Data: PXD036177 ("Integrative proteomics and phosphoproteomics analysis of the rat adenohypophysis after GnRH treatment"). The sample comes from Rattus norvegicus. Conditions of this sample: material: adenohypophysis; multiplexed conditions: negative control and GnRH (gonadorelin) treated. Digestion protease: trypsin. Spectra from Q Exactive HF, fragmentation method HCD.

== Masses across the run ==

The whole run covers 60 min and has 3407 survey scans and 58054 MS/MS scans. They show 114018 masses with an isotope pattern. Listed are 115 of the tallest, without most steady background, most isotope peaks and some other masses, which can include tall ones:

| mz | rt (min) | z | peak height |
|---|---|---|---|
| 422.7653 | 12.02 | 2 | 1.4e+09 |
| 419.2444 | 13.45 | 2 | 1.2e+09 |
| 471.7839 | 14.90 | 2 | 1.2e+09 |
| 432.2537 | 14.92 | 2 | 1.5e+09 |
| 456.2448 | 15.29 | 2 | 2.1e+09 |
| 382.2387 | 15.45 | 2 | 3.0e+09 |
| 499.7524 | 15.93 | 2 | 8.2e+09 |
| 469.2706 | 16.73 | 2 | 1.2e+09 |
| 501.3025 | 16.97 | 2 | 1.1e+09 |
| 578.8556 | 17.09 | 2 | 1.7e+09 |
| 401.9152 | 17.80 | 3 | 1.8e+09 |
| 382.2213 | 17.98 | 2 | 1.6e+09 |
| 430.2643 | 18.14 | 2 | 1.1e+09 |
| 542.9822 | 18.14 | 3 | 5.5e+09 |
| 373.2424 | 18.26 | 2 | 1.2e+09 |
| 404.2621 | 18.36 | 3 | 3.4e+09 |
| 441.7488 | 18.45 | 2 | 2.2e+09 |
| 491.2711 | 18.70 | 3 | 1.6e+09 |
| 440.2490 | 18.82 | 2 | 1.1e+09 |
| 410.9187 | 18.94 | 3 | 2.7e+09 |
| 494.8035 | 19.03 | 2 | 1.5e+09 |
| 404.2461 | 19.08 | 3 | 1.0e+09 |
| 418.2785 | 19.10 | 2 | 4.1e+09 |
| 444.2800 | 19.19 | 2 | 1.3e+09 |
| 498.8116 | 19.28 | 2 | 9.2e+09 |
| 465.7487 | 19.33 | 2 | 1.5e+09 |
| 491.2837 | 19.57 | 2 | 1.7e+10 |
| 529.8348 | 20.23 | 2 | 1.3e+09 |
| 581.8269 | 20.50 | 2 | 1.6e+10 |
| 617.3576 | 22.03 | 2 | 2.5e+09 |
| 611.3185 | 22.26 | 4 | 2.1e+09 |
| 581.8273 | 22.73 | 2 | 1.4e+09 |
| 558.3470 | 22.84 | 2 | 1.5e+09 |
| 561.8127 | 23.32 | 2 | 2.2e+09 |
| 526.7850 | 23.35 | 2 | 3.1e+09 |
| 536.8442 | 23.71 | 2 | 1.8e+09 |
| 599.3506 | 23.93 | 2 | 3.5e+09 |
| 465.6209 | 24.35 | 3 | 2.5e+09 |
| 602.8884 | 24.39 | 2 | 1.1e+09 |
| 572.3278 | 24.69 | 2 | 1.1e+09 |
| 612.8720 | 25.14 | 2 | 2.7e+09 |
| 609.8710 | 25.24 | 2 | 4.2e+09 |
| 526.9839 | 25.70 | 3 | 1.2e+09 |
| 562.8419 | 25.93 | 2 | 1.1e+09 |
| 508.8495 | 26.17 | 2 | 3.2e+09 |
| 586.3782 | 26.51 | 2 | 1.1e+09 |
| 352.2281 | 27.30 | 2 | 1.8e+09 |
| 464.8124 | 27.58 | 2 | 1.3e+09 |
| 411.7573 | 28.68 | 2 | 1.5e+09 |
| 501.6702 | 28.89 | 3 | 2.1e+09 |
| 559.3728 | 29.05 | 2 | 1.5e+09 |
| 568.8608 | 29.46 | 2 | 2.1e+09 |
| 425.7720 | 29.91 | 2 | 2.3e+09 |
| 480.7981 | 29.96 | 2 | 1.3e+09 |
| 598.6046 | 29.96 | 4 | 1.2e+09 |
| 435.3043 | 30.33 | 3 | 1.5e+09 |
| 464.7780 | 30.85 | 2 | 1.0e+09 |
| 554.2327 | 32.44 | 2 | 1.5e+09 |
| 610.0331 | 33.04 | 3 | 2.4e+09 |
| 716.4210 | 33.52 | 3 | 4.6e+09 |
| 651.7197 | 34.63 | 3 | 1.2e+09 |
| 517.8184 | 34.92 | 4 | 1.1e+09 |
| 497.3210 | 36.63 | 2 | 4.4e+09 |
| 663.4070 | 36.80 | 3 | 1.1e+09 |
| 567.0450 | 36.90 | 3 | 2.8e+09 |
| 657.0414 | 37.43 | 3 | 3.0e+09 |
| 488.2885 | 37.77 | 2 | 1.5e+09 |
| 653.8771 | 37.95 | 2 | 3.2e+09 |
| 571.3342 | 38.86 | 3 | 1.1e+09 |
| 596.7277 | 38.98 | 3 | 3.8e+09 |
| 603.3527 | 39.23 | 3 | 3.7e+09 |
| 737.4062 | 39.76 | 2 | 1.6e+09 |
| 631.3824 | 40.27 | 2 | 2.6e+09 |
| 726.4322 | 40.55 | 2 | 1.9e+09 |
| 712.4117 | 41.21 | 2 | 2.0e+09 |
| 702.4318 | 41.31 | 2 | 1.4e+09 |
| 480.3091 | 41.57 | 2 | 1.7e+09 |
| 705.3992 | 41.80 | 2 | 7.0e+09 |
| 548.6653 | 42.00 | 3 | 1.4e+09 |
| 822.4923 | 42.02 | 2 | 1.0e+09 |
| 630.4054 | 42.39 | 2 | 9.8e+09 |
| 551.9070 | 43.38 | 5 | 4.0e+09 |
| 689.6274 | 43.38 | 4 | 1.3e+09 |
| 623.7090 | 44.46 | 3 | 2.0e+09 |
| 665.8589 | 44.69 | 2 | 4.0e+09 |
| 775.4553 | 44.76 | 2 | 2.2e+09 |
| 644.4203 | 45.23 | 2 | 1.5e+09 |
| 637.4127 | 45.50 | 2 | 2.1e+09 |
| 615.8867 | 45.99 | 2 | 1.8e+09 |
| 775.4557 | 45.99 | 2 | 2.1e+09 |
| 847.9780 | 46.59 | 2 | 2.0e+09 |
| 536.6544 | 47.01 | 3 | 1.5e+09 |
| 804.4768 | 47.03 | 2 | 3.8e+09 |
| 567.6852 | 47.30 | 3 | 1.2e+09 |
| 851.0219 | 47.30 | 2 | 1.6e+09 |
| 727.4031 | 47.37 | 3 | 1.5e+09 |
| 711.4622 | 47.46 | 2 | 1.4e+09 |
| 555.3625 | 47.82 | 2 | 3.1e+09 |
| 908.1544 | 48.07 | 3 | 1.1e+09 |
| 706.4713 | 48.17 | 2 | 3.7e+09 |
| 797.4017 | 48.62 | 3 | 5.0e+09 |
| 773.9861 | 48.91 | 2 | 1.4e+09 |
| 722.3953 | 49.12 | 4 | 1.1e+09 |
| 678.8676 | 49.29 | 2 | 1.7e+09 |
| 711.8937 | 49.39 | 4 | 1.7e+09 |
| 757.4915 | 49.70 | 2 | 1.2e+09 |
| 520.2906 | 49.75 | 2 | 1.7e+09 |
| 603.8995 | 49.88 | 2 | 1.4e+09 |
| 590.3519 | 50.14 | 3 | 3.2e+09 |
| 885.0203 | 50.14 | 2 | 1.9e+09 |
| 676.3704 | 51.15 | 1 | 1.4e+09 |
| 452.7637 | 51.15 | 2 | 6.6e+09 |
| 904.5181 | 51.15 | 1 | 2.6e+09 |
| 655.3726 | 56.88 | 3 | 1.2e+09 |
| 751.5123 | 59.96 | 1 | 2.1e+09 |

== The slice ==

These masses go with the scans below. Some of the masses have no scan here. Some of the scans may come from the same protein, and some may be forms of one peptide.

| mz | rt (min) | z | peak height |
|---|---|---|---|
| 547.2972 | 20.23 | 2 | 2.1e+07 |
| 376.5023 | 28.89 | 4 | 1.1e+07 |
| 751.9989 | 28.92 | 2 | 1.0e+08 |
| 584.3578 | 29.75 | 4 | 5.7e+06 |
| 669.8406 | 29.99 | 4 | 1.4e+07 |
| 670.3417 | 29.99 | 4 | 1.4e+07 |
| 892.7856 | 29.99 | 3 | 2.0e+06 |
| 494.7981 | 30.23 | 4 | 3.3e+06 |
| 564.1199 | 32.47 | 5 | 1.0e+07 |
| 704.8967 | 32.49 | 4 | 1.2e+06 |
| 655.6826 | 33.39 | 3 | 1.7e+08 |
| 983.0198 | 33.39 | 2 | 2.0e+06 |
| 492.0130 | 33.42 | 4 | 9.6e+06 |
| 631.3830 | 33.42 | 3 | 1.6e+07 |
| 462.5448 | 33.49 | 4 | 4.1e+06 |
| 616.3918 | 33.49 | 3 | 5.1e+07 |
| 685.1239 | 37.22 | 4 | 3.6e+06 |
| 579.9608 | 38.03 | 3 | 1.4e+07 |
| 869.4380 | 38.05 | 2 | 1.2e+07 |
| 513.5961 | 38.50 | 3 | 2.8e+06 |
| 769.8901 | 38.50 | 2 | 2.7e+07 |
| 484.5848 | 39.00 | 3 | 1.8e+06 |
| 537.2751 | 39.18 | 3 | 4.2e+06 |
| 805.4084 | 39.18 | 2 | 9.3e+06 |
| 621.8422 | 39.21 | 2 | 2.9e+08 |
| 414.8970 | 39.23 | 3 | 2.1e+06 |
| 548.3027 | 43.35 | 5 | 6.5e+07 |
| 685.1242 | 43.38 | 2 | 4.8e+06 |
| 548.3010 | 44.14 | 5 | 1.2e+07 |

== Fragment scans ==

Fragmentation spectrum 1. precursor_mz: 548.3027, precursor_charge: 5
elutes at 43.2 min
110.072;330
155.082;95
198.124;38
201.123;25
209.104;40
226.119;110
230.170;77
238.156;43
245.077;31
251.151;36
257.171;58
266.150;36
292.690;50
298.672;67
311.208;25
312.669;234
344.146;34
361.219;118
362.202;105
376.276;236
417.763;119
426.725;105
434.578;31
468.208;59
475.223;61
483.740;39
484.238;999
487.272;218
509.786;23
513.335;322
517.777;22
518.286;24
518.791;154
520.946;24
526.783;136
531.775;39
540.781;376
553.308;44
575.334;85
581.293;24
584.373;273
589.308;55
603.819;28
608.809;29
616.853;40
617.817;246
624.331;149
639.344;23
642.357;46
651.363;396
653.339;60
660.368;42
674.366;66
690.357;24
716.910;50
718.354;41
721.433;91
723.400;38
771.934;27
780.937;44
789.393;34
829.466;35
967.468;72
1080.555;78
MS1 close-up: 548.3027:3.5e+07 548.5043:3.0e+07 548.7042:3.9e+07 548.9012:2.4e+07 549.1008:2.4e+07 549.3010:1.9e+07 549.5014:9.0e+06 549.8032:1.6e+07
Fragment assignments: b7++ = 484.238, y10-H2O++ = 651.363, b8++ = 540.781, imm. H = 110.072, y2 = 513.335, y3 = 584.373, b10++ = 617.817, y1 = 376.276, b4++ = 312.669, b3 = 487.272, y7++ = 518.791, b4 = 624.331, y5++ = 417.763, y4++ = 361.219, PGA internal = 226.119, b5++ = 362.202, b6++ = 426.725, PG internal = 155.082, y4 = 721.433, y8++ = 575.334, b8 = 1080.555, cleaved tag = 230.170, b7 = 967.468, b11++ = 653.339, y2++ = 257.171, b9++ = 589.308, y11++ = 716.910, y3++ = 292.690, y13++ = 780.937, y14+++ = 553.308, y10++ = 660.368, y9++ = 616.853, HA internal = 209.104, b8-H2O++ = 531.775, b5 = 723.400, LH internal = 251.151, y14++ = 829.466, VED internal = 344.146, ED internal = 245.077, b10-H2O++ = 608.809, y13-H2O++ = 771.934, LS internal = 201.123, y7-H2O++ = 509.786
Candidate: [+229.1629]-AADHVEDLPGALST[-18.0106]LSDLHAHK[+229.1629] - 0.70; alternatively [+229.1629]-AADHVEDLPGALSTLS[-18.0106]DLHAHK[+229.1629] - 0.05; alternatively [+229.1629]-AADHVEDLPGALS[-18.0106]TLSDLHAHK[+229.1629] - 0.05; alternatively [+229.1629]-AADHVEDLPGALSTLSD[-18.0106]LHAHK[+229.1629] - 0.05
The fragments leave the site open.

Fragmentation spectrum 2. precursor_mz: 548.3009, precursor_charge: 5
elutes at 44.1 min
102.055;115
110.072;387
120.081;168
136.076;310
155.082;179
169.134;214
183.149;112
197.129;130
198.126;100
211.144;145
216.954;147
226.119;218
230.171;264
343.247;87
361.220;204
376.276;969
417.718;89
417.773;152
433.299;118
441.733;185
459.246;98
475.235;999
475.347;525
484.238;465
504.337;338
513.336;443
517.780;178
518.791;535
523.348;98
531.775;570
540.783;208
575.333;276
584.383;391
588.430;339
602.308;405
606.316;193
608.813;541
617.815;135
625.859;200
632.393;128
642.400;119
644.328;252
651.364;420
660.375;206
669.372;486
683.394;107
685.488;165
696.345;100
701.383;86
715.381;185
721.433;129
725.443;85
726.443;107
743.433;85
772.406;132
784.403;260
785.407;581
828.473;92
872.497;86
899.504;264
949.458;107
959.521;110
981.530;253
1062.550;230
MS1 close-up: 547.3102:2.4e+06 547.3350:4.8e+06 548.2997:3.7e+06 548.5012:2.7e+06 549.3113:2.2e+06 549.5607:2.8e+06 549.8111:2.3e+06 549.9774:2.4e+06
Fragment assignments: none made
Candidate: unassigned

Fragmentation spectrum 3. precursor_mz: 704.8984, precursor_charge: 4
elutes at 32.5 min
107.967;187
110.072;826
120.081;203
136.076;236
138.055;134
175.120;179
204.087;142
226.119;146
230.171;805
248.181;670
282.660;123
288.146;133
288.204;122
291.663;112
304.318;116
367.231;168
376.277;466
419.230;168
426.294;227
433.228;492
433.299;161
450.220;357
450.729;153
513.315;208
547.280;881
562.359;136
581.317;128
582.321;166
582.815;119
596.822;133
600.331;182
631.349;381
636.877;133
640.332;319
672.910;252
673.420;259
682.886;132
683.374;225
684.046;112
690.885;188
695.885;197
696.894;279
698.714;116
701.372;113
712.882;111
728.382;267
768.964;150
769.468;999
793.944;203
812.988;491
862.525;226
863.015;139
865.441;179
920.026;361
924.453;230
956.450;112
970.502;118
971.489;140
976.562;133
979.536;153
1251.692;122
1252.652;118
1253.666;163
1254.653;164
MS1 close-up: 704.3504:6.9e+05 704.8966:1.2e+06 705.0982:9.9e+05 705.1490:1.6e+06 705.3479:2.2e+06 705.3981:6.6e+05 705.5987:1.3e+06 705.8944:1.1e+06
Fragment assignments: y11++ = 769.468, b7++ = 547.280, imm. H = 110.072, cleaved tag = 230.171, b5++ = 433.228, y12++ = 812.988, y1 = 376.277, y14++ = 920.026, b9++ = 640.332, b4 = 728.382, imm. Y = 136.076, y13++ = 862.525, y11+++ = 513.315, imm. F = 120.081, b5 = 865.441, y2 = 433.299, y15++ = 976.562, b8++ = 596.822
Candidate: [+229.1629]-TYFSHIDVSPGSAQVK[+229.1629]AHGK[+229.1629] - 0.90

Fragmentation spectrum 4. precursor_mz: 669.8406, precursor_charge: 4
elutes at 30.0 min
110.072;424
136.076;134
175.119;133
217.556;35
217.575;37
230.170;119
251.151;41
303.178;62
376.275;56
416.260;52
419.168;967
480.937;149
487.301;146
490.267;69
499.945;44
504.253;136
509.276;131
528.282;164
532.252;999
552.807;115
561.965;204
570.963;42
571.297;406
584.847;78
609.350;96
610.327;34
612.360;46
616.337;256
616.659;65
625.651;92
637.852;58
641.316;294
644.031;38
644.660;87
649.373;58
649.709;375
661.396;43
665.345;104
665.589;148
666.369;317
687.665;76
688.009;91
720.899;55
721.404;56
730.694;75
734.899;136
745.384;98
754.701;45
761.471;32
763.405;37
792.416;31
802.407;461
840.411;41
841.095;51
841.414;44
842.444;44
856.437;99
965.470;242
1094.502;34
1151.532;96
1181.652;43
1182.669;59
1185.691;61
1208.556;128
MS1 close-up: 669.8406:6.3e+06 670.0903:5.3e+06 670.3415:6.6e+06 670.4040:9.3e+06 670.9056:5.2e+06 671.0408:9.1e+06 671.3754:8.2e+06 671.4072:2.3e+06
Fragment assignments: y7 = 802.407, imm. H = 110.072, b12+++ = 571.297, b8++ = 666.369, y5 = 616.337, y8 = 965.470, b11+++ = 528.282, parent-NH3++++ = 665.589, y4 = 487.301, b9++ = 734.899, imm. Y = 136.076, y1 = 175.119, b10+++ = 509.276, y11 = 1208.556, cleaved tag = 230.170, b5++ = 552.807, parent-H2O++++ = 665.345, b12++ = 856.437, y6 = 745.384, y10 = 1151.532, b6++ = 609.350, b13+++ = 625.651, b14+++ = 644.660, b15+++ = 687.665, b16+++ = 730.694, b9+++ = 490.267, y2 = 303.178, b7++ = 637.852, y3 = 416.260, b10++ = 763.405, y9 = 1094.502
Candidate: [+229.1629]-NC[+57.0215]WGK[+229.1629]IGGHGGEYGEEALQR - 0.99

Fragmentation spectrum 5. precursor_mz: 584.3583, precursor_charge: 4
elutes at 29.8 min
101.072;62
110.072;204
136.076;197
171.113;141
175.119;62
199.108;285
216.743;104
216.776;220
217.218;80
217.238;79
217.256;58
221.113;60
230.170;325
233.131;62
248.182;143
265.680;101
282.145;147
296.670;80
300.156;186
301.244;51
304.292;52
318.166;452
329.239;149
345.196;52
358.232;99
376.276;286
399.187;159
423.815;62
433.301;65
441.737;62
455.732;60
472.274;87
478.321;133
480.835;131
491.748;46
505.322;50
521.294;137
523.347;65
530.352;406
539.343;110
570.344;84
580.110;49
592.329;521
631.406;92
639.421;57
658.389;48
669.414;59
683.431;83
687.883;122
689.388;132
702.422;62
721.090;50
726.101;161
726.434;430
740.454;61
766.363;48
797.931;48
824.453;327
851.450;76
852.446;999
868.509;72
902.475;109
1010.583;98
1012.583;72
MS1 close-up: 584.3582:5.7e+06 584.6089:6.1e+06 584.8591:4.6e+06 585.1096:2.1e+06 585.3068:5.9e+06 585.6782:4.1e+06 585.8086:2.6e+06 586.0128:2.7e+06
Fragment assignments: cleaved tag = 230.170, y1 = 376.276, b1 = 329.239, y6+++ = 478.321, y4++ = 480.835, b8++ = 687.883, b6 = 902.475, y3++ = 423.815, a1 = 301.244, parent-NH3++++ = 580.110, b4 = 658.389
Candidate: [+229.1629]-VLSEEDK[+229.1629]N[+0.9840]NIK[+229.1629]K[+229.1629] - 0.60

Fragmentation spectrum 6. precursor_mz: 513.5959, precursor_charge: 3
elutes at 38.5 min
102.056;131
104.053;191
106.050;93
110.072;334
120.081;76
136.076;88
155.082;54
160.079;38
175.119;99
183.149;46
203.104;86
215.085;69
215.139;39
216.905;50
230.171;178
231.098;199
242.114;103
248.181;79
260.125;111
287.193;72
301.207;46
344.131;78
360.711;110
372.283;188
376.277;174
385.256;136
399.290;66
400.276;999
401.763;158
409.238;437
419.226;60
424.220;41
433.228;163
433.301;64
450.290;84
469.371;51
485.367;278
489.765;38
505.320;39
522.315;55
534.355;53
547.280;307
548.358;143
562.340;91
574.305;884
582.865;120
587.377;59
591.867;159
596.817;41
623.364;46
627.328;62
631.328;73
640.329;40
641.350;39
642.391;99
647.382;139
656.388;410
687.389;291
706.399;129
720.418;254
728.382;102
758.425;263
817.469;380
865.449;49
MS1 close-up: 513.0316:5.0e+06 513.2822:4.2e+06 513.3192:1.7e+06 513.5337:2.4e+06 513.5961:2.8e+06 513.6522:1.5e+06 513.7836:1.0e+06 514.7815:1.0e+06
Relative to scan 3, the neutral mass is about 1277.80 Da lighter. The peaks in common include that scan's b4, b5, b5++, b7++, b8++ and b9++.
Fragment assignments: imm. H = 110.072, b7++ = 547.280, cleaved tag = 230.171, b5++ = 433.228, y3 = 260.125, y3-H2O = 242.114, b4 = 728.382, y1 = 106.050, imm. Y = 136.076, imm. F = 120.081, b9-H2O++ = 631.328, b5 = 865.449, b5-H2O++ = 424.220, b8++ = 596.817, b9++ = 640.329, b3 = 641.350, b6++ = 489.765
Candidate: [+229.1629]-TYFSHIDVSPGS - 0.99

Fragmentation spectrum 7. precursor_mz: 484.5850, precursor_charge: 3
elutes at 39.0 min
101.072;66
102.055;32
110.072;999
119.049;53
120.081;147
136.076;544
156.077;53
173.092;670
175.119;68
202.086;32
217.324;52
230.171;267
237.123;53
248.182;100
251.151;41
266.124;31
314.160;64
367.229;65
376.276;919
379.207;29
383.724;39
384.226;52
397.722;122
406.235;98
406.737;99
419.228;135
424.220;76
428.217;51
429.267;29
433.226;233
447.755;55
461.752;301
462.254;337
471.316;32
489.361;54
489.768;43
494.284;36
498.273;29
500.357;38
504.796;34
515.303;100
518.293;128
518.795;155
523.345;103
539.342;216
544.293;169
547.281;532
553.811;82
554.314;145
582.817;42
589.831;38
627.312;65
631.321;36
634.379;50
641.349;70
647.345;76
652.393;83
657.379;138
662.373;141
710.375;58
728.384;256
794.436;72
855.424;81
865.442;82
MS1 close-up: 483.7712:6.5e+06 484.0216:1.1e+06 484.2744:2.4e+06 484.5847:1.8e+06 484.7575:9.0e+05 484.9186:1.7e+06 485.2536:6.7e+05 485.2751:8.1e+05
Compared with scan 6, the neutral mass is about 87.03 Da lighter. Recurring here: scan 6's b3, b4, b5, b5++, b6++ and b7++. Moved by the same mass: that scan's y3 to 173.092 (y2 here).
Fragment assignments: imm. H = 110.072, y2 = 173.092, imm. Y = 136.076, b7++ = 547.281, cleaved tag = 230.171, b4 = 728.384, b5++ = 433.226, imm. F = 120.081, b5 = 865.442, b5-H2O++ = 424.220, b3 = 641.349, b4-H2O = 710.375, b6++ = 489.768, HI internal = 251.151, b2 = 494.284, b9-H2O++ = 631.321
Candidate: [+229.1629]-TYFSHIDVSPG - 0.99

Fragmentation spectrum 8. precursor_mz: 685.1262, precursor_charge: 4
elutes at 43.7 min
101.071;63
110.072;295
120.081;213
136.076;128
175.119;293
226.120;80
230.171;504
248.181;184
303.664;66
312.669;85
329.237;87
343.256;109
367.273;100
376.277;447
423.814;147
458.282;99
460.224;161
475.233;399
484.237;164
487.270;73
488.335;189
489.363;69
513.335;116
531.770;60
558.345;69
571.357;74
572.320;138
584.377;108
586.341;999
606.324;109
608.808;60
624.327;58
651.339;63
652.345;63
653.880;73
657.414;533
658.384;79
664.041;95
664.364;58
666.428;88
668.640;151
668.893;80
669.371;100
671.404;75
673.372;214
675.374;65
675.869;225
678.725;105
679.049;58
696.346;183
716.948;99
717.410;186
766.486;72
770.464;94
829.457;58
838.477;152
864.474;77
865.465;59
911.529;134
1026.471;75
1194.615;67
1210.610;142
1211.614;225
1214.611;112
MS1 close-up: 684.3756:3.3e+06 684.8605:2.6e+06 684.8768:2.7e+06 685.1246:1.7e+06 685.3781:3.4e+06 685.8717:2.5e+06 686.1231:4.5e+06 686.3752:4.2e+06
Fragment assignments: cleaved tag = 230.171, y1 = 376.277, b7++ = 475.233, imm. H = 110.072, y11-NH3++ = 717.410, y14++ = 838.477, y21-NH3++ = 1210.610, y2 = 513.335, b4-H2O = 606.324, y3 = 584.377, y10++ = 669.371, b4++ = 312.669, PGA internal = 226.120, b3 = 487.270, b4-H2O++ = 303.664, b10++ = 608.808, b8++ = 531.770, b4 = 624.327, y14-H2O++ = 829.457
Candidate: [+229.1629]-AADHVED[-18.0106]LPGALSTLSDLHAHK[+229.1629] - 0.20; alternatively [+229.1629]-AADHVE[-18.0106]DLPGALSTLSDLHAHK[+229.1629] - 0.15
The fragments leave the site open.

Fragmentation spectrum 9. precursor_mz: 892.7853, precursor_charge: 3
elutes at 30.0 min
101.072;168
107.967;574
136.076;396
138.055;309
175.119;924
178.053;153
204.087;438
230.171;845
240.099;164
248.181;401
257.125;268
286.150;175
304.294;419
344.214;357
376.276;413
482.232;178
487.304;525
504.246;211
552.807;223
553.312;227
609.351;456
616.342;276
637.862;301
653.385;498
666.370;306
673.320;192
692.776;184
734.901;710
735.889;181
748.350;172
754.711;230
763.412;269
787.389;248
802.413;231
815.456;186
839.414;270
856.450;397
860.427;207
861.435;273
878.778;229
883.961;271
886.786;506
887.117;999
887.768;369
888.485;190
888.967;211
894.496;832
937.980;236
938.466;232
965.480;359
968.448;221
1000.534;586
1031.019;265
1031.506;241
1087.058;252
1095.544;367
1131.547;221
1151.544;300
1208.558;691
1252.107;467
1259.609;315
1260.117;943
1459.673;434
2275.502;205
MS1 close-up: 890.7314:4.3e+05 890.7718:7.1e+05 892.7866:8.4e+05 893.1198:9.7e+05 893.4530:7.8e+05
Same neutral mass as scan 4, in a different charge state and at about the same time. The peaks in common include scan 4's b12++, y1, y4, y5, y7, y8, y10 and y11.
Fragment assignments: parent-NH3+++ = 887.117, y1 = 175.119, cleaved tag = 230.171, b9++ = 734.901, y11 = 1208.558, y4 = 487.304, parent-H2O+++ = 886.786, b6++ = 609.351, y14 = 1459.673, b12++ = 856.450, imm. Y = 136.076, b16++ = 1095.544, y8 = 965.480, b1 = 344.214, b8++ = 666.370, b7++ = 637.862, y10 = 1151.544, y5 = 616.342, b10++ = 763.412, b15++ = 1031.019, y18++ = 1087.058, b13++ = 937.980, y7 = 802.413, b5++ iso1 = 553.312, b5++ = 552.807, b2 = 504.246, y12++ = 673.320, y2-NH3 = 286.150, imm. Q = 101.072
Candidate: [+229.1629]-NC[+57.0215]WGK[+229.1629]IGGHGGEYGEEALQR - 0.99

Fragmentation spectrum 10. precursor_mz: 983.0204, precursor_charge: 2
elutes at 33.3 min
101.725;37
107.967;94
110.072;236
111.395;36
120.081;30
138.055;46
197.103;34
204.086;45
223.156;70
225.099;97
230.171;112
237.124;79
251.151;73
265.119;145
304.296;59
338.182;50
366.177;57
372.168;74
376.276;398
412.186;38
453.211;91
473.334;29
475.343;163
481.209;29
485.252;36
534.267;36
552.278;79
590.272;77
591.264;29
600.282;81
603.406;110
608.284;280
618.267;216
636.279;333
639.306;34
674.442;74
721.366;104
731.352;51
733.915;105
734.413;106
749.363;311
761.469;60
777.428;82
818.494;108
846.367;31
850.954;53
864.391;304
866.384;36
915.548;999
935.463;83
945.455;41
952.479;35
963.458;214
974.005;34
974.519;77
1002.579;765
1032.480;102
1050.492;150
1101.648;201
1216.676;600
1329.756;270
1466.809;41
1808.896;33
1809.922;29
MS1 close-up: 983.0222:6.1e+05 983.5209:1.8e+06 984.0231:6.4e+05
Fragment assignments: y7 = 915.548, y8 = 1002.579, y10 = 1216.676, y1 = 376.276, b5 = 636.279, b6 = 749.363, b7 = 864.391, a5 = 608.284, y11 = 1329.756, imm. H = 110.072, b5-H2O = 618.267, b8 = 963.458, y9 = 1101.648, y2 = 475.343, b9 = 1050.492, b2 = 265.119, cleaved tag = 230.171, y3 = 603.406, y6 = 818.494, y12++ iso1 = 734.413, y12++ = 733.915, a6 = 721.366, b9-H2O = 1032.480, SH internal = 225.099, SHID internal = 453.211, a8 = 935.463, y13++ = 777.428, a2 = 237.124, y4 = 674.442, FSH internal = 372.168, HI internal = 251.151, HI-CO internal = 223.156, y5 = 761.469, HID internal = 366.177, b6-H2O = 731.352, SHI internal = 338.182, b8-H2O = 945.455, y12 = 1466.809, b3 = 412.186, FSHI internal = 485.252, SH-CO internal = 197.103, parent-H2O++ = 974.005, imm. F = 120.081, b4-H2O = 481.209
Candidate: TYFSHIDVSPGSAQVK[+229.1629] - 0.99

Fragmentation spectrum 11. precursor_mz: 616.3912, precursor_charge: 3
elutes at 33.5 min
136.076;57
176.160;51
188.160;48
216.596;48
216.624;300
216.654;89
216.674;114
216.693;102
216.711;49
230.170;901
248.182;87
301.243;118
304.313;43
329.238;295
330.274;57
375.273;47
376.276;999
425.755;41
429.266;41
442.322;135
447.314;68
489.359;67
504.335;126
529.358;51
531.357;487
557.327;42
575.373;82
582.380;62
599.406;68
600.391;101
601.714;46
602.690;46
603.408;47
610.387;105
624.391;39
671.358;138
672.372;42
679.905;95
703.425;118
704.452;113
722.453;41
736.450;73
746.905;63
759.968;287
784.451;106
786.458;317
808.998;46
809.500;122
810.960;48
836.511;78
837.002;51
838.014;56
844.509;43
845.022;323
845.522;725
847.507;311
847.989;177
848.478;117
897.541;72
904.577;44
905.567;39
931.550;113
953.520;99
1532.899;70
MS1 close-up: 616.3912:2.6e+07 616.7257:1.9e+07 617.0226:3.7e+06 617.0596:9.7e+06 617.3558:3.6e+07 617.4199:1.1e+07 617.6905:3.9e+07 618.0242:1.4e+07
Fragment assignments: y1 = 376.276, cleaved tag = 230.170, y5++ = 531.357, b6 = 786.458, b1 = 329.238, y10++ = 759.968, b2 = 442.322, y9++ = 703.425, a1 = 301.243, y4 = 704.452, parent-H2O+++ = 610.387, b4 = 600.391, b9++ = 679.905, b10++ = 736.450, y2 = 489.359, b4-H2O = 582.380, b3 = 529.358, y3 = 603.408, y7++ = 624.391
Candidate: [+229.1629]-VLSAADK[+229.1629]TNIK[+229.1629] - 0.99

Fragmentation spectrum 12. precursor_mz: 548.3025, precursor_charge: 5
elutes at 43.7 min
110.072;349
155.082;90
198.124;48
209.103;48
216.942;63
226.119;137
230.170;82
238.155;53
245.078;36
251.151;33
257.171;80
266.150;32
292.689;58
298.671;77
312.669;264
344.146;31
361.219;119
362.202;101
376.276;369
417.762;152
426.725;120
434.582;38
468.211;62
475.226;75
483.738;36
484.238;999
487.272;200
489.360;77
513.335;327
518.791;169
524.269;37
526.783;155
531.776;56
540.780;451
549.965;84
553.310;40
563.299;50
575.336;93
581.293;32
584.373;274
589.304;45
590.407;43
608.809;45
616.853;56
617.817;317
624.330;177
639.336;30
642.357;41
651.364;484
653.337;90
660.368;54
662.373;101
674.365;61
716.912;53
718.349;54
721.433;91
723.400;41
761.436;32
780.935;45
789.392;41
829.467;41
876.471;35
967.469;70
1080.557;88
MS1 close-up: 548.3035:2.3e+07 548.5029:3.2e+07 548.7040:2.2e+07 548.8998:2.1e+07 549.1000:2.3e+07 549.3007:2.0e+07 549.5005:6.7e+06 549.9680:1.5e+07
Fragment assignments: b7++ = 484.238, y10-H2O++ = 651.364, b8++ = 540.780, y1 = 376.276, imm. H = 110.072, y2 = 513.335, b10++ = 617.817, y3 = 584.373, b4++ = 312.669, b3 = 487.272, b4 = 624.330, y7++ = 518.791, y5++ = 417.762, PGA internal = 226.119, b6++ = 426.725, y4++ = 361.219, b5++ = 362.202, y8++ = 575.336, y4 = 721.433, PG internal = 155.082, b11++ = 653.337, b8 = 1080.557, cleaved tag = 230.170, y2++ = 257.171, b7 = 967.469, y3++ = 292.689, b8-H2O++ = 531.776, y9++ = 616.853, y10++ = 660.368, y11++ = 716.912, HA internal = 209.103, b10-H2O++ = 608.809, b9++ = 589.304, y13++ = 780.935, b5 = 723.400, y14++ = 829.467, y14+++ = 553.310, ED internal = 245.078, LH internal = 251.151, VED internal = 344.146
Candidate: [+229.1629]-AADHVEDLPGALST[-18.0106]LSDLHAHK[+229.1629] - 0.80; alternatively [+229.1629]-AADHVEDLPGALS[-18.0106]TLSDLHAHK[+229.1629] - 0.05
The fragments leave the site open.

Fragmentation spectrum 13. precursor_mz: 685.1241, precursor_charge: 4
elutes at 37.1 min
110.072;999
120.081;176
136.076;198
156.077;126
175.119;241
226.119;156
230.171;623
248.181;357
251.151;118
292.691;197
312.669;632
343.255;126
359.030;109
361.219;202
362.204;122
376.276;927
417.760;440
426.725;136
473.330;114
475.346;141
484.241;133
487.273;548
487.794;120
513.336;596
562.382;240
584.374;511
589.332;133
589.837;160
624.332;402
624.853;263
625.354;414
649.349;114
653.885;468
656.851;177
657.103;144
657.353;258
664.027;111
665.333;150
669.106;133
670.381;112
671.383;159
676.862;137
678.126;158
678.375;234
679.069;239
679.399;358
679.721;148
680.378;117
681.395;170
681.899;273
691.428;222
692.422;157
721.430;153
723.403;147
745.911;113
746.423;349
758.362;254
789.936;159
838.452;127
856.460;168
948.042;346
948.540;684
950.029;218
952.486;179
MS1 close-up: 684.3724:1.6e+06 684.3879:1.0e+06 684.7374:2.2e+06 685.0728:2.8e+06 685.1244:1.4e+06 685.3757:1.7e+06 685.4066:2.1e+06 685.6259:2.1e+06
Fragment assignments: imm. H = 110.072, y1 = 376.276, b4++ = 312.669, cleaved tag = 230.171, y2 = 513.336, b3 = 487.273, y3 = 584.374, y5++ = 417.760, b4 = 624.332, y4++ = 361.219, y3++ = 292.691, b17++ = 952.486, PGA internal = 226.119, y4 = 721.430, b5 = 723.403, b6++ = 426.725, b7++ = 484.241, b5++ = 362.204
Candidate: [+229.1629]-AADHVEDLPGALST[-18.0106]LSDLHAHK[+229.1629] - 0.15; alternatively [+229.1629]-AADHVEDLPGALSTLS[-18.0106]DLHAHK[+229.1629] - 0.10; alternatively [+229.1629]-AADHVEDLPGALS[-18.0106]TLSDLHAHK[+229.1629] - 0.05; alternatively [+229.1629]-AADHVEDLPGALSTLSD[-18.0106]LHAHK[+229.1629] - 0.05
The fragments leave the site open.

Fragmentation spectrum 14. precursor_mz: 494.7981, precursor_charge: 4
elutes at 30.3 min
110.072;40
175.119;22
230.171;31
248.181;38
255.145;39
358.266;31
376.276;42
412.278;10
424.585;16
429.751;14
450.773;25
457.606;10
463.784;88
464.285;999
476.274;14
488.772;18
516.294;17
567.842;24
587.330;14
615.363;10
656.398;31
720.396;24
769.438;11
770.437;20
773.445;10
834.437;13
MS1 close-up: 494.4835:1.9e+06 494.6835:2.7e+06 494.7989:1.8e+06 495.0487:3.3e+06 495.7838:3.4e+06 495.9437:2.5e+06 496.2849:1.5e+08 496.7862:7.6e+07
Fragment assignments: y1 = 376.276, y1-H2O = 358.266, cleaved tag = 230.171, b5-H2O = 769.438
Candidate: [+229.1629]-VLSEEDK[+229.1629]NNIK[+229.1629] - 0.60

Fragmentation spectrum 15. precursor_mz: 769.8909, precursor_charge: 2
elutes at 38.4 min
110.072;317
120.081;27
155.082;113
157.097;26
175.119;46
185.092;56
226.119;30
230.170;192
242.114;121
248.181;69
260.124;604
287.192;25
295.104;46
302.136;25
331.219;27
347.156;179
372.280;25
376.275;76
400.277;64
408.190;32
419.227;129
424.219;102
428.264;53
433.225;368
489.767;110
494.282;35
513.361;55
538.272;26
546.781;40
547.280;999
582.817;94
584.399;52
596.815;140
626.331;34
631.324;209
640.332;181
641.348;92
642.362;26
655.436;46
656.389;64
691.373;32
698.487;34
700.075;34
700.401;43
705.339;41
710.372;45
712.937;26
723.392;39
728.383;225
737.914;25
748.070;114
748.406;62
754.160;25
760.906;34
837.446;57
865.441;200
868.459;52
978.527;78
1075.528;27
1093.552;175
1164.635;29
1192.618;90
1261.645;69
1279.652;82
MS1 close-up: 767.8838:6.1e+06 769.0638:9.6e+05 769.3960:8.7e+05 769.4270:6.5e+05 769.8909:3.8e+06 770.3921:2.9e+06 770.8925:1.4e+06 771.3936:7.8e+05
The same neutral mass as scan 6, at another charge and at about the same time. Recurring here: scan 6's b3, b4, b5, b6++, b7++, b8++, b9++ and y3.
Fragment assignments: b7++ = 547.280, y3 = 260.124, imm. H = 110.072, b4 = 728.383, b9-H2O++ = 631.324, b5 = 865.441, cleaved tag = 230.170, b9++ = 640.332, y4 = 347.156, b7 = 1093.552, b8++ = 596.815, y3-H2O = 242.114, PG internal = 155.082, b6++ = 489.767, b3 = 641.348, b8 = 1192.618, b9 = 1279.652, b6 = 978.527, b9-H2O = 1261.645, a5 = 837.446, SP internal = 185.092, b4-H2O = 710.372, b2 = 494.282, imm. F = 120.081, b1 = 331.219, SP-CO internal = 157.097, b7-H2O++ = 538.272, DVS internal = 302.136
Candidate: [+229.1629]-TYFSHIDVSPGS - 0.99

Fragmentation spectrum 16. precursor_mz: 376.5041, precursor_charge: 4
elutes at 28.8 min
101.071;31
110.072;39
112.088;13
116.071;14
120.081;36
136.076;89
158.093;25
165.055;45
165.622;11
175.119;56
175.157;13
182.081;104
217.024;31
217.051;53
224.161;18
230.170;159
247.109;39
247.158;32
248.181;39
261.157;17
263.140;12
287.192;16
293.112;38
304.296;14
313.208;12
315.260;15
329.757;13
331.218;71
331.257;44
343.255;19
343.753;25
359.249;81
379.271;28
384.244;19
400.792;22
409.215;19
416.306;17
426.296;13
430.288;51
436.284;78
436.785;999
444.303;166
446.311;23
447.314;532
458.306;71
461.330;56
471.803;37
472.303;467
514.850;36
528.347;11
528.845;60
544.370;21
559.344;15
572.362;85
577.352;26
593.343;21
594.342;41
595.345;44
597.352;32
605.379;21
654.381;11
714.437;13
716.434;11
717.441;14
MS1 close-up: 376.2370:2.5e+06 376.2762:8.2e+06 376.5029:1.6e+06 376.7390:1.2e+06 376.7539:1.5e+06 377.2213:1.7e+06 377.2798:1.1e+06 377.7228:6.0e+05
Fragment assignments: b4++ = 436.785, y2 = 447.314, b5++ = 472.303, cleaved tag = 230.170, y1-NH3 = 359.249, b6++ = 528.845, y2-NH3 = 430.288, b3++ = 379.271, b2++ = 343.753, y2++ = 224.161
Candidate: [+229.1629]-K[+229.1629]VADALAK[+229.1629] - 0.85

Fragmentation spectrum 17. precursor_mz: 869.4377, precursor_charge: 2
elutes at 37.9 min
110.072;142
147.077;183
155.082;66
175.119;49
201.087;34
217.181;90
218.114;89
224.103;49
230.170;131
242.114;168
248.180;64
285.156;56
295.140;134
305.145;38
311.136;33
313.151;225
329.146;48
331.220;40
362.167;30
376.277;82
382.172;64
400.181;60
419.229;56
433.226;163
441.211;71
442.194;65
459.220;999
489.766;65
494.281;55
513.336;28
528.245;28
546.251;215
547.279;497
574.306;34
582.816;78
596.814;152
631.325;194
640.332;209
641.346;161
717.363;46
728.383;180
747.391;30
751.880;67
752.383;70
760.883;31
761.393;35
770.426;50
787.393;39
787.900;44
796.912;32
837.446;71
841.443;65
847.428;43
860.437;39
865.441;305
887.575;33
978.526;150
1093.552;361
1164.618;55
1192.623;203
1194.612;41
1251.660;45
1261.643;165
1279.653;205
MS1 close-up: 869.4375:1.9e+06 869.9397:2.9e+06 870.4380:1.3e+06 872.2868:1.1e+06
Relative to scan 15, this peptide measures about 199.09 Da heavier. The peaks in common include that scan's b5, b6, b7, b7++, b8, b8++, b9 and b9++. Moved by the same mass: scan 15's y3 to 459.220 (y5 here), y4 to 546.251 (y6 here).
Fragment assignments: y5 = 459.220, b7++ = 547.279, b7 = 1093.552, b5 = 865.441, PGSA internal = 313.151, y6 = 546.251, b9++ = 640.332, b9 = 1279.653, b8 = 1192.623, b9-H2O++ = 631.325, y1 = 147.077, b4 = 728.383, SPG internal = 242.114, b9-H2O = 1261.643, b3 = 641.346, b8++ = 596.814, b6 = 978.526, imm. H = 110.072, cleaved tag = 230.170, y2 = 218.114, a5 = 837.446, y5-H2O = 441.211, b12-H2O++ iso1 = 752.383, b12-H2O++ = 751.880, PG internal = 155.082, y5-NH3 = 442.194, a8 = 1164.618, b2 = 494.281, SPG-H2O internal = 224.103, SPGS internal = 329.146, b11++ = 717.363, a9 = 1251.660, b13-H2O++ iso1 = 787.900, b5-H2O = 847.428, b1 = 331.220, b13-H2O++ = 787.393, parent-H2O++ = 860.437, y3 = 305.145, y2-NH3 = 201.087, b12++ = 760.883, y4 = 362.167, y6-H2O = 528.245
Candidate: [+229.1629]-TYFSHIDVSPGSAQ - 0.99

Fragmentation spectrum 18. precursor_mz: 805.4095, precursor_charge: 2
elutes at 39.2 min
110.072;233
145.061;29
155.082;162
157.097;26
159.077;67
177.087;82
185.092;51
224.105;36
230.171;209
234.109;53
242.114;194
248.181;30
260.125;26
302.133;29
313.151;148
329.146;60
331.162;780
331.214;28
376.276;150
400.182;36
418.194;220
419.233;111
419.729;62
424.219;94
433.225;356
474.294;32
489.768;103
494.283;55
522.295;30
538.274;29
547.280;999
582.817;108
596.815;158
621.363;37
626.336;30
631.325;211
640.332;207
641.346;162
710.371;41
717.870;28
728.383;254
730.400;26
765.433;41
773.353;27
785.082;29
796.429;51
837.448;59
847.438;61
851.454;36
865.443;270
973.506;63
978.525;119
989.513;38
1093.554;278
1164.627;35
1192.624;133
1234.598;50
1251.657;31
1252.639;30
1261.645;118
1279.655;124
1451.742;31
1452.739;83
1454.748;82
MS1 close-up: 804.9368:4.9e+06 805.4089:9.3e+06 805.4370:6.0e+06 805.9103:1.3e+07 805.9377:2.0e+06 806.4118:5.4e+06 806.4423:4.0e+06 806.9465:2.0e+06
Against scan 15, this peptide measures about 71.04 Da heavier. Recurring here: scan 15's b6, b6++, b7, b7++, b8, b8++, b9 and b9++. Moved by the same mass: that scan's y3 to 331.162 (y4 here), y4 to 418.194 (y5 here).
Fragment assignments: b7++ = 547.280, y4 = 331.162, b7 = 1093.554, b5 = 865.443, b4 = 728.383, imm. H = 110.072, y5 = 418.194, b9-H2O++ = 631.325, cleaved tag = 230.171, b9++ = 640.332, SPG internal = 242.114, PG internal = 155.082, b3 = 641.346, b8++ = 596.815, y4-H2O = 313.151, b8 = 1192.624, b9 = 1279.655, b6 = 978.525, b9-H2O = 1261.645, b6++ = 489.768, y2 = 177.087, y2-H2O = 159.077, b5-H2O = 847.438, SPGS internal = 329.146, a5 = 837.448, b2 = 494.283, y3 = 234.109, SP internal = 185.092, b4-H2O = 710.371, SPG-H2O internal = 224.105, y5-H2O = 400.182, a8 = 1164.627, a9 = 1251.657, GS internal = 145.061, b7-H2O++ = 538.274, DVS internal = 302.133, SP-CO internal = 157.097
Candidate: [+229.1629]-TYFSHIDVSPGSA - 0.99

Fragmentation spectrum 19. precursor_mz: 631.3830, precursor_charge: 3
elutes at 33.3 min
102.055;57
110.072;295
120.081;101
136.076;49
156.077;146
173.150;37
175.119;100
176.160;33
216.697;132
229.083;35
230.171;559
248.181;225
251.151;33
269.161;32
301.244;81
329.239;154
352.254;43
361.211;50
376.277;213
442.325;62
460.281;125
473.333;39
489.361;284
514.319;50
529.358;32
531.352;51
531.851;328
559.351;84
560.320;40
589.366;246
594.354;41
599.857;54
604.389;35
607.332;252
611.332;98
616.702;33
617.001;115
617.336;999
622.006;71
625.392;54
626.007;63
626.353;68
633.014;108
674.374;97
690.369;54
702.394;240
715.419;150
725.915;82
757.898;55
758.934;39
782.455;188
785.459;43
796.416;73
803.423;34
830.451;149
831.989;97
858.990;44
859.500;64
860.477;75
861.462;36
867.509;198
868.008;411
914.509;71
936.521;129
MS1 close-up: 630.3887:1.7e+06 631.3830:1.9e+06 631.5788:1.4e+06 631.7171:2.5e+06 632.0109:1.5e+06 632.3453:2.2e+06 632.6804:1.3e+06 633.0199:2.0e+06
Fragment assignments: cleaved tag = 230.171, y5++ = 531.851, y2 = 489.361, y6++ = 589.366, b9++ = 702.394, y1 = 376.277, y10++ = 782.455, b1 = 329.239, b5 = 715.419, b6 = 830.451, y9++ = 725.915, a1 = 301.244, b2 = 442.325, b7++ = 594.354, b10++ = 758.934, y3 = 604.389, b3 = 529.358
Candidate: [+229.1629]-VLSADDK[+229.1629]TN[+0.9840]IK[+229.1629] - 0.99

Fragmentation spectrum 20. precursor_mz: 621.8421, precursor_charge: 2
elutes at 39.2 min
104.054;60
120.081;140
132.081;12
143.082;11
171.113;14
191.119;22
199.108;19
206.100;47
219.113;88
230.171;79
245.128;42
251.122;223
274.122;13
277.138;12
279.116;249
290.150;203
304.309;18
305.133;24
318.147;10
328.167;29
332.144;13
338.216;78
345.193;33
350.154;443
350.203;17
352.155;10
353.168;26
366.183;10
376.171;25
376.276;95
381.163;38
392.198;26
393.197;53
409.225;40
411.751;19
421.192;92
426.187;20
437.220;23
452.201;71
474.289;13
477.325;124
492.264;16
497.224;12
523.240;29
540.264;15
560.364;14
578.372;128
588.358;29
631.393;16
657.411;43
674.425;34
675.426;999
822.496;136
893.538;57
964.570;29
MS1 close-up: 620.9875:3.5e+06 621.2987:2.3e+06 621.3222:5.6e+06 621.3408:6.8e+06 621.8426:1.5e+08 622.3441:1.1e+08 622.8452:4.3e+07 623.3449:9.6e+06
Fragment assignments: y4 = 675.426, b3 = 350.154, b2 = 279.116, a2 = 251.122, FAA internal = 290.150, imm. F = 120.081, y5 = 822.496, y3 = 578.372, y2 = 477.325, y1 = 376.276, b4 = 421.192, FA internal = 219.113, cleaved tag = 230.171, y4++ = 338.216, imm. M = 104.054, y6 = 893.538, a4 = 393.197, y4-H2O = 657.411, FP internal = 245.128, y7 = 964.570, FAAF internal = 437.220, FA-CO internal = 191.119, y5++ = 411.751, PT internal = 199.108, y3-H2O = 560.364, PT-CO internal = 171.113, b3-H2O = 332.144, AA internal = 143.082
Candidate: MFAAFPTTK[+229.1629] - 0.99

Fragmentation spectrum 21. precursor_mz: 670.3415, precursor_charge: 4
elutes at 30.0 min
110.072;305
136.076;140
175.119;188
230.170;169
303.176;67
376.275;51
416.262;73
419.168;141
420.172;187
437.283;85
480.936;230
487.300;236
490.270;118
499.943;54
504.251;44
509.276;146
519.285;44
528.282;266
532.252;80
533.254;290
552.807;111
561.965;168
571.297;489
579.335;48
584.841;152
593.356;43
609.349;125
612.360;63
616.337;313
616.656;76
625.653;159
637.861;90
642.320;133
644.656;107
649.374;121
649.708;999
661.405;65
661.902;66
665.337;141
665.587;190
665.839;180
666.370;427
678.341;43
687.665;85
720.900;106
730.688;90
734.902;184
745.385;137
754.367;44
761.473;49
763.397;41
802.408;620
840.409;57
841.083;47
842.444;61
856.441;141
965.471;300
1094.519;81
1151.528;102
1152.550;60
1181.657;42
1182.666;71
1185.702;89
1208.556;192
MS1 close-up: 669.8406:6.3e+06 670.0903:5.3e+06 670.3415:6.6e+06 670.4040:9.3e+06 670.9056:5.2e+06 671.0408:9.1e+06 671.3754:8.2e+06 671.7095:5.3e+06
Fragment assignments: y7 = 802.408, b12+++ = 571.297, b8++ = 666.370, y5 = 616.337, imm. H = 110.072, y8 = 965.471, b11+++ = 528.282, y4 = 487.300, y11 = 1208.556, parent-NH3++++ = 665.587, y1 = 175.119, b9++ = 734.902, parent-NH3++++ iso1 = 665.839, cleaved tag = 230.170, b13+++ = 625.653, b10+++ = 509.276, b12++ = 856.441, parent-H2O++++ = 665.337, imm. Y = 136.076, y6 = 745.385, b6++ = 609.349, b9+++ = 490.270, b5++ = 552.807, b14+++ = 644.656, y10 = 1151.528, b16+++ = 730.688, b7++ = 637.861, y9 = 1094.519, y3 = 416.262, y2 = 303.176, b17+++ = 754.367
Candidate: [+229.1629]-NC[+57.0215]WGK[+229.1629]IGGHGGEYGEEALQR picked at isotope +2 - 0.99

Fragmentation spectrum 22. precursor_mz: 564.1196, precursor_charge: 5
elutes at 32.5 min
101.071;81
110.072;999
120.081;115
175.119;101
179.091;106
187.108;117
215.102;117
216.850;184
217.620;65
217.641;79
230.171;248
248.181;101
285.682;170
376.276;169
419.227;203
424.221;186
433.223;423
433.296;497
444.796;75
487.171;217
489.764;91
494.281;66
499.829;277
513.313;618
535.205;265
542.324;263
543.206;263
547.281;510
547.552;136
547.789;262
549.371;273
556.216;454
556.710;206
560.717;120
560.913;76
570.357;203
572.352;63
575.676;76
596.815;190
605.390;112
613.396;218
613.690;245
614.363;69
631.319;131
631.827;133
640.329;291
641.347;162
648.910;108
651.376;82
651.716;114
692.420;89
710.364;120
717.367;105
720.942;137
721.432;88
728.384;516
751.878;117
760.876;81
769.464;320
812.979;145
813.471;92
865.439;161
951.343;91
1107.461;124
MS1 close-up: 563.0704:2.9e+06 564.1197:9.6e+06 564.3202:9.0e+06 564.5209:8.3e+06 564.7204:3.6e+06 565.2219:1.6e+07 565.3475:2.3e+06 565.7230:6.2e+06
Same neutral mass as scan 3, in a different charge state and at about the same time. The peaks in common include scan 3's b7++, b8++, b9++, y1, y2, y11++, y11+++ and y12++.
Fragment assignments: imm. H = 110.072, y11+++ = 513.313, b4 = 728.384, b7++ = 547.281, y2 = 433.296, b5++ = 433.223, y11++ = 769.464, b9++ = 640.329, y5++ = 499.829, y6++ = 549.371, y12+++ = 542.324, cleaved tag = 230.171, y14+++ = 613.690, y7++ = 613.396, y3 = 570.357, b8++ = 596.815, b5-H2O++ = 424.221, y3++ = 285.682, y1 = 376.276, b3 = 641.347, b5 = 865.439, y12++ = 812.979, y10++ = 720.942, b9-H2O++ = 631.319, parent-NH3^5 = 560.717, b4-H2O = 710.364, DV internal = 215.102, b12-H2O++ = 751.878, VS internal = 187.108, imm. F = 120.081, y15+++ iso1 = 651.716, y8++ = 648.910, b11++ = 717.367, b6++ = 489.764, y9++ = 692.420, y15+++ = 651.376, b12++ = 760.876, imm. Q = 101.071, parent-NH3^5 iso1 = 560.913, b2 = 494.281
Candidate: [+229.1629]-TYFSHIDVSPGSAQVK[+229.1629]AHGK[+229.1629] - 0.99

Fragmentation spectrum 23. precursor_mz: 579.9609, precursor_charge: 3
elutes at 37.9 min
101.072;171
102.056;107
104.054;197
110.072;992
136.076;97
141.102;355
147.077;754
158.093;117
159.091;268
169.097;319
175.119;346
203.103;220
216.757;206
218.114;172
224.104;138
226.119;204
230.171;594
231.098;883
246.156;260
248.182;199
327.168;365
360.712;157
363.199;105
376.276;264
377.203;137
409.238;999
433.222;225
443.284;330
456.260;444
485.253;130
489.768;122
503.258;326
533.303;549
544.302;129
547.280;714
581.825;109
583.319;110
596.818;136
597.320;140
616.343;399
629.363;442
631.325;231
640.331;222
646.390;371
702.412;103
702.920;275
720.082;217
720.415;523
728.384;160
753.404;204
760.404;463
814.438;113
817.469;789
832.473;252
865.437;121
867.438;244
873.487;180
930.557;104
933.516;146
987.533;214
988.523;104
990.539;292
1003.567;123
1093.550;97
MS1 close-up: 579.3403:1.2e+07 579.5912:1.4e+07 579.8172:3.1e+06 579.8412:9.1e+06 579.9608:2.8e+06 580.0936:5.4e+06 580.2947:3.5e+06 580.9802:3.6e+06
Same neutral mass as scan 17, in a different charge state and at about the same time. The peaks in common include scan 17's b4, b5, b7, b7++, b8++, b9++, y1 and y2.
Fragment assignments: imm. H = 110.072, y1 = 147.077, b7++ = 547.280, cleaved tag = 230.171, b9-H2O++ = 631.325, b5++ = 433.222, b9++ = 640.331, y2 = 218.114, imm. Q = 101.072, b4 = 728.384, b8++ iso1 = 597.320, b8++ = 596.818, FSHI internal = 485.253, b6++ = 489.768, b5 = 865.437, b7 = 1093.550, imm. Y = 136.076
Candidate: [+229.1629]-TYFSHIDVSPGSAQ - 0.99

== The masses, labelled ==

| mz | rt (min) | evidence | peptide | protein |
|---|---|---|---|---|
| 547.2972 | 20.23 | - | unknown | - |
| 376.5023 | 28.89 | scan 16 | [+229.1629]-K[+229.1629]VADALAK[+229.1629] | Hba1 (or a close relative) |
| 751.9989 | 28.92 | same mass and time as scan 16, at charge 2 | [+229.1629]-K[+229.1629]VADALAK[+229.1629] | Hba1 (or a close relative) |
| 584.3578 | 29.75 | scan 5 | [+229.1629]-VLSEEDK[+229.1629]N[+0.9840]NIK[+229.1629]K[+229.1629] (uncertain) | a variant or close relative of Hba1, if the peptide is right |
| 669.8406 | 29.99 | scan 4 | [+229.1629]-NC[+57.0215]WGK[+229.1629]IGGHGGEYGEEALQR | Hba1 (or a close relative) |
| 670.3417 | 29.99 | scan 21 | [+229.1629]-NC[+57.0215]WGK[+229.1629]IGGHGGEYGEEALQR picked at isotope +2 | Hba1 (or a close relative) |
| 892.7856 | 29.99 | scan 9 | [+229.1629]-NC[+57.0215]WGK[+229.1629]IGGHGGEYGEEALQR | Hba1 (or a close relative) |
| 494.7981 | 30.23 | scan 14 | [+229.1629]-VLSEEDK[+229.1629]NNIK[+229.1629] (uncertain) | a variant or close relative of Hba1, if the peptide is right |
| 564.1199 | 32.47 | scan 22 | [+229.1629]-TYFSHIDVSPGSAQVK[+229.1629]AHGK[+229.1629] | Hba1 (or a close relative) |
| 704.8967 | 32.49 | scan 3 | [+229.1629]-TYFSHIDVSPGSAQVK[+229.1629]AHGK[+229.1629] | Hba1 (or a close relative) |
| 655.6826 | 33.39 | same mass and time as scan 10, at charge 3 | TYFSHIDVSPGSAQVK[+229.1629] | Hba1 (or a close relative) |
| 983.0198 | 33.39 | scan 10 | TYFSHIDVSPGSAQVK[+229.1629] | Hba1 (or a close relative) |
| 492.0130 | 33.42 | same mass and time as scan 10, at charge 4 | TYFSHIDVSPGSAQVK[+229.1629] | Hba1 (or a close relative) |
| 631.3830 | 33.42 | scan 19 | [+229.1629]-VLSADDK[+229.1629]TN[+0.9840]IK[+229.1629] | Hba1 (or a close relative) |
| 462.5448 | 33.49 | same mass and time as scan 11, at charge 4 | [+229.1629]-VLSAADK[+229.1629]TNIK[+229.1629] | a variant or close relative of Hba1 |
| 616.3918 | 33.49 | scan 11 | [+229.1629]-VLSAADK[+229.1629]TNIK[+229.1629] | a variant or close relative of Hba1 |
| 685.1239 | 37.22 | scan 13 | [+229.1629]-AADHVEDLPGALST[-18.0106]LSDLHAHK[+229.1629] (only a guess) | Hba1 (or a close relative), if the peptide is right |
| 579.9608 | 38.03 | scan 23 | [+229.1629]-TYFSHIDVSPGSAQ | Hba1 (or a close relative) |
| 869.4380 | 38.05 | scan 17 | [+229.1629]-TYFSHIDVSPGSAQ | Hba1 (or a close relative) |
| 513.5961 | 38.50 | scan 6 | [+229.1629]-TYFSHIDVSPGS | Hba1 (or a close relative) |
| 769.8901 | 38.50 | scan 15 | [+229.1629]-TYFSHIDVSPGS | Hba1 (or a close relative) |
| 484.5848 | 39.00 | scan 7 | [+229.1629]-TYFSHIDVSPG | Hba1 (or a close relative) |
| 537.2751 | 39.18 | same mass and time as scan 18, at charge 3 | [+229.1629]-TYFSHIDVSPGSA | Hba1 (or a close relative) |
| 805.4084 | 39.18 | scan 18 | [+229.1629]-TYFSHIDVSPGSA | Hba1 (or a close relative) |
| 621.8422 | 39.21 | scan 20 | MFAAFPTTK[+229.1629] | Hba1 (or a close relative) |
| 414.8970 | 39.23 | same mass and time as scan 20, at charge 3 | MFAAFPTTK[+229.1629] | Hba1 (or a close relative) |
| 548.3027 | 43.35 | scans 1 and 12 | [+229.1629]-AADHVEDLPGALST[-18.0106]LSDLHAHK[+229.1629] (site uncertain) | Hba1 (or a close relative) |
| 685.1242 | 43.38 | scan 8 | [+229.1629]-AADHVED[-18.0106]LPGALSTLSDLHAHK[+229.1629] (only a guess) | Hba1 (or a close relative), if the peptide is right |
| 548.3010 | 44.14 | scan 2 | unknown | - |

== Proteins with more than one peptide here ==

- Scans 1, 3, 4, 6, 7, 9, 10, 11, 12, 15, 16, 17, 18, 19, 20, 21, 22 and 23: 12 peptides of Hemoglobin subunit alpha-1/2 (Hba1, P01946) or of its close relatives. Scans 5, 8, 13 and 14 may belong here too.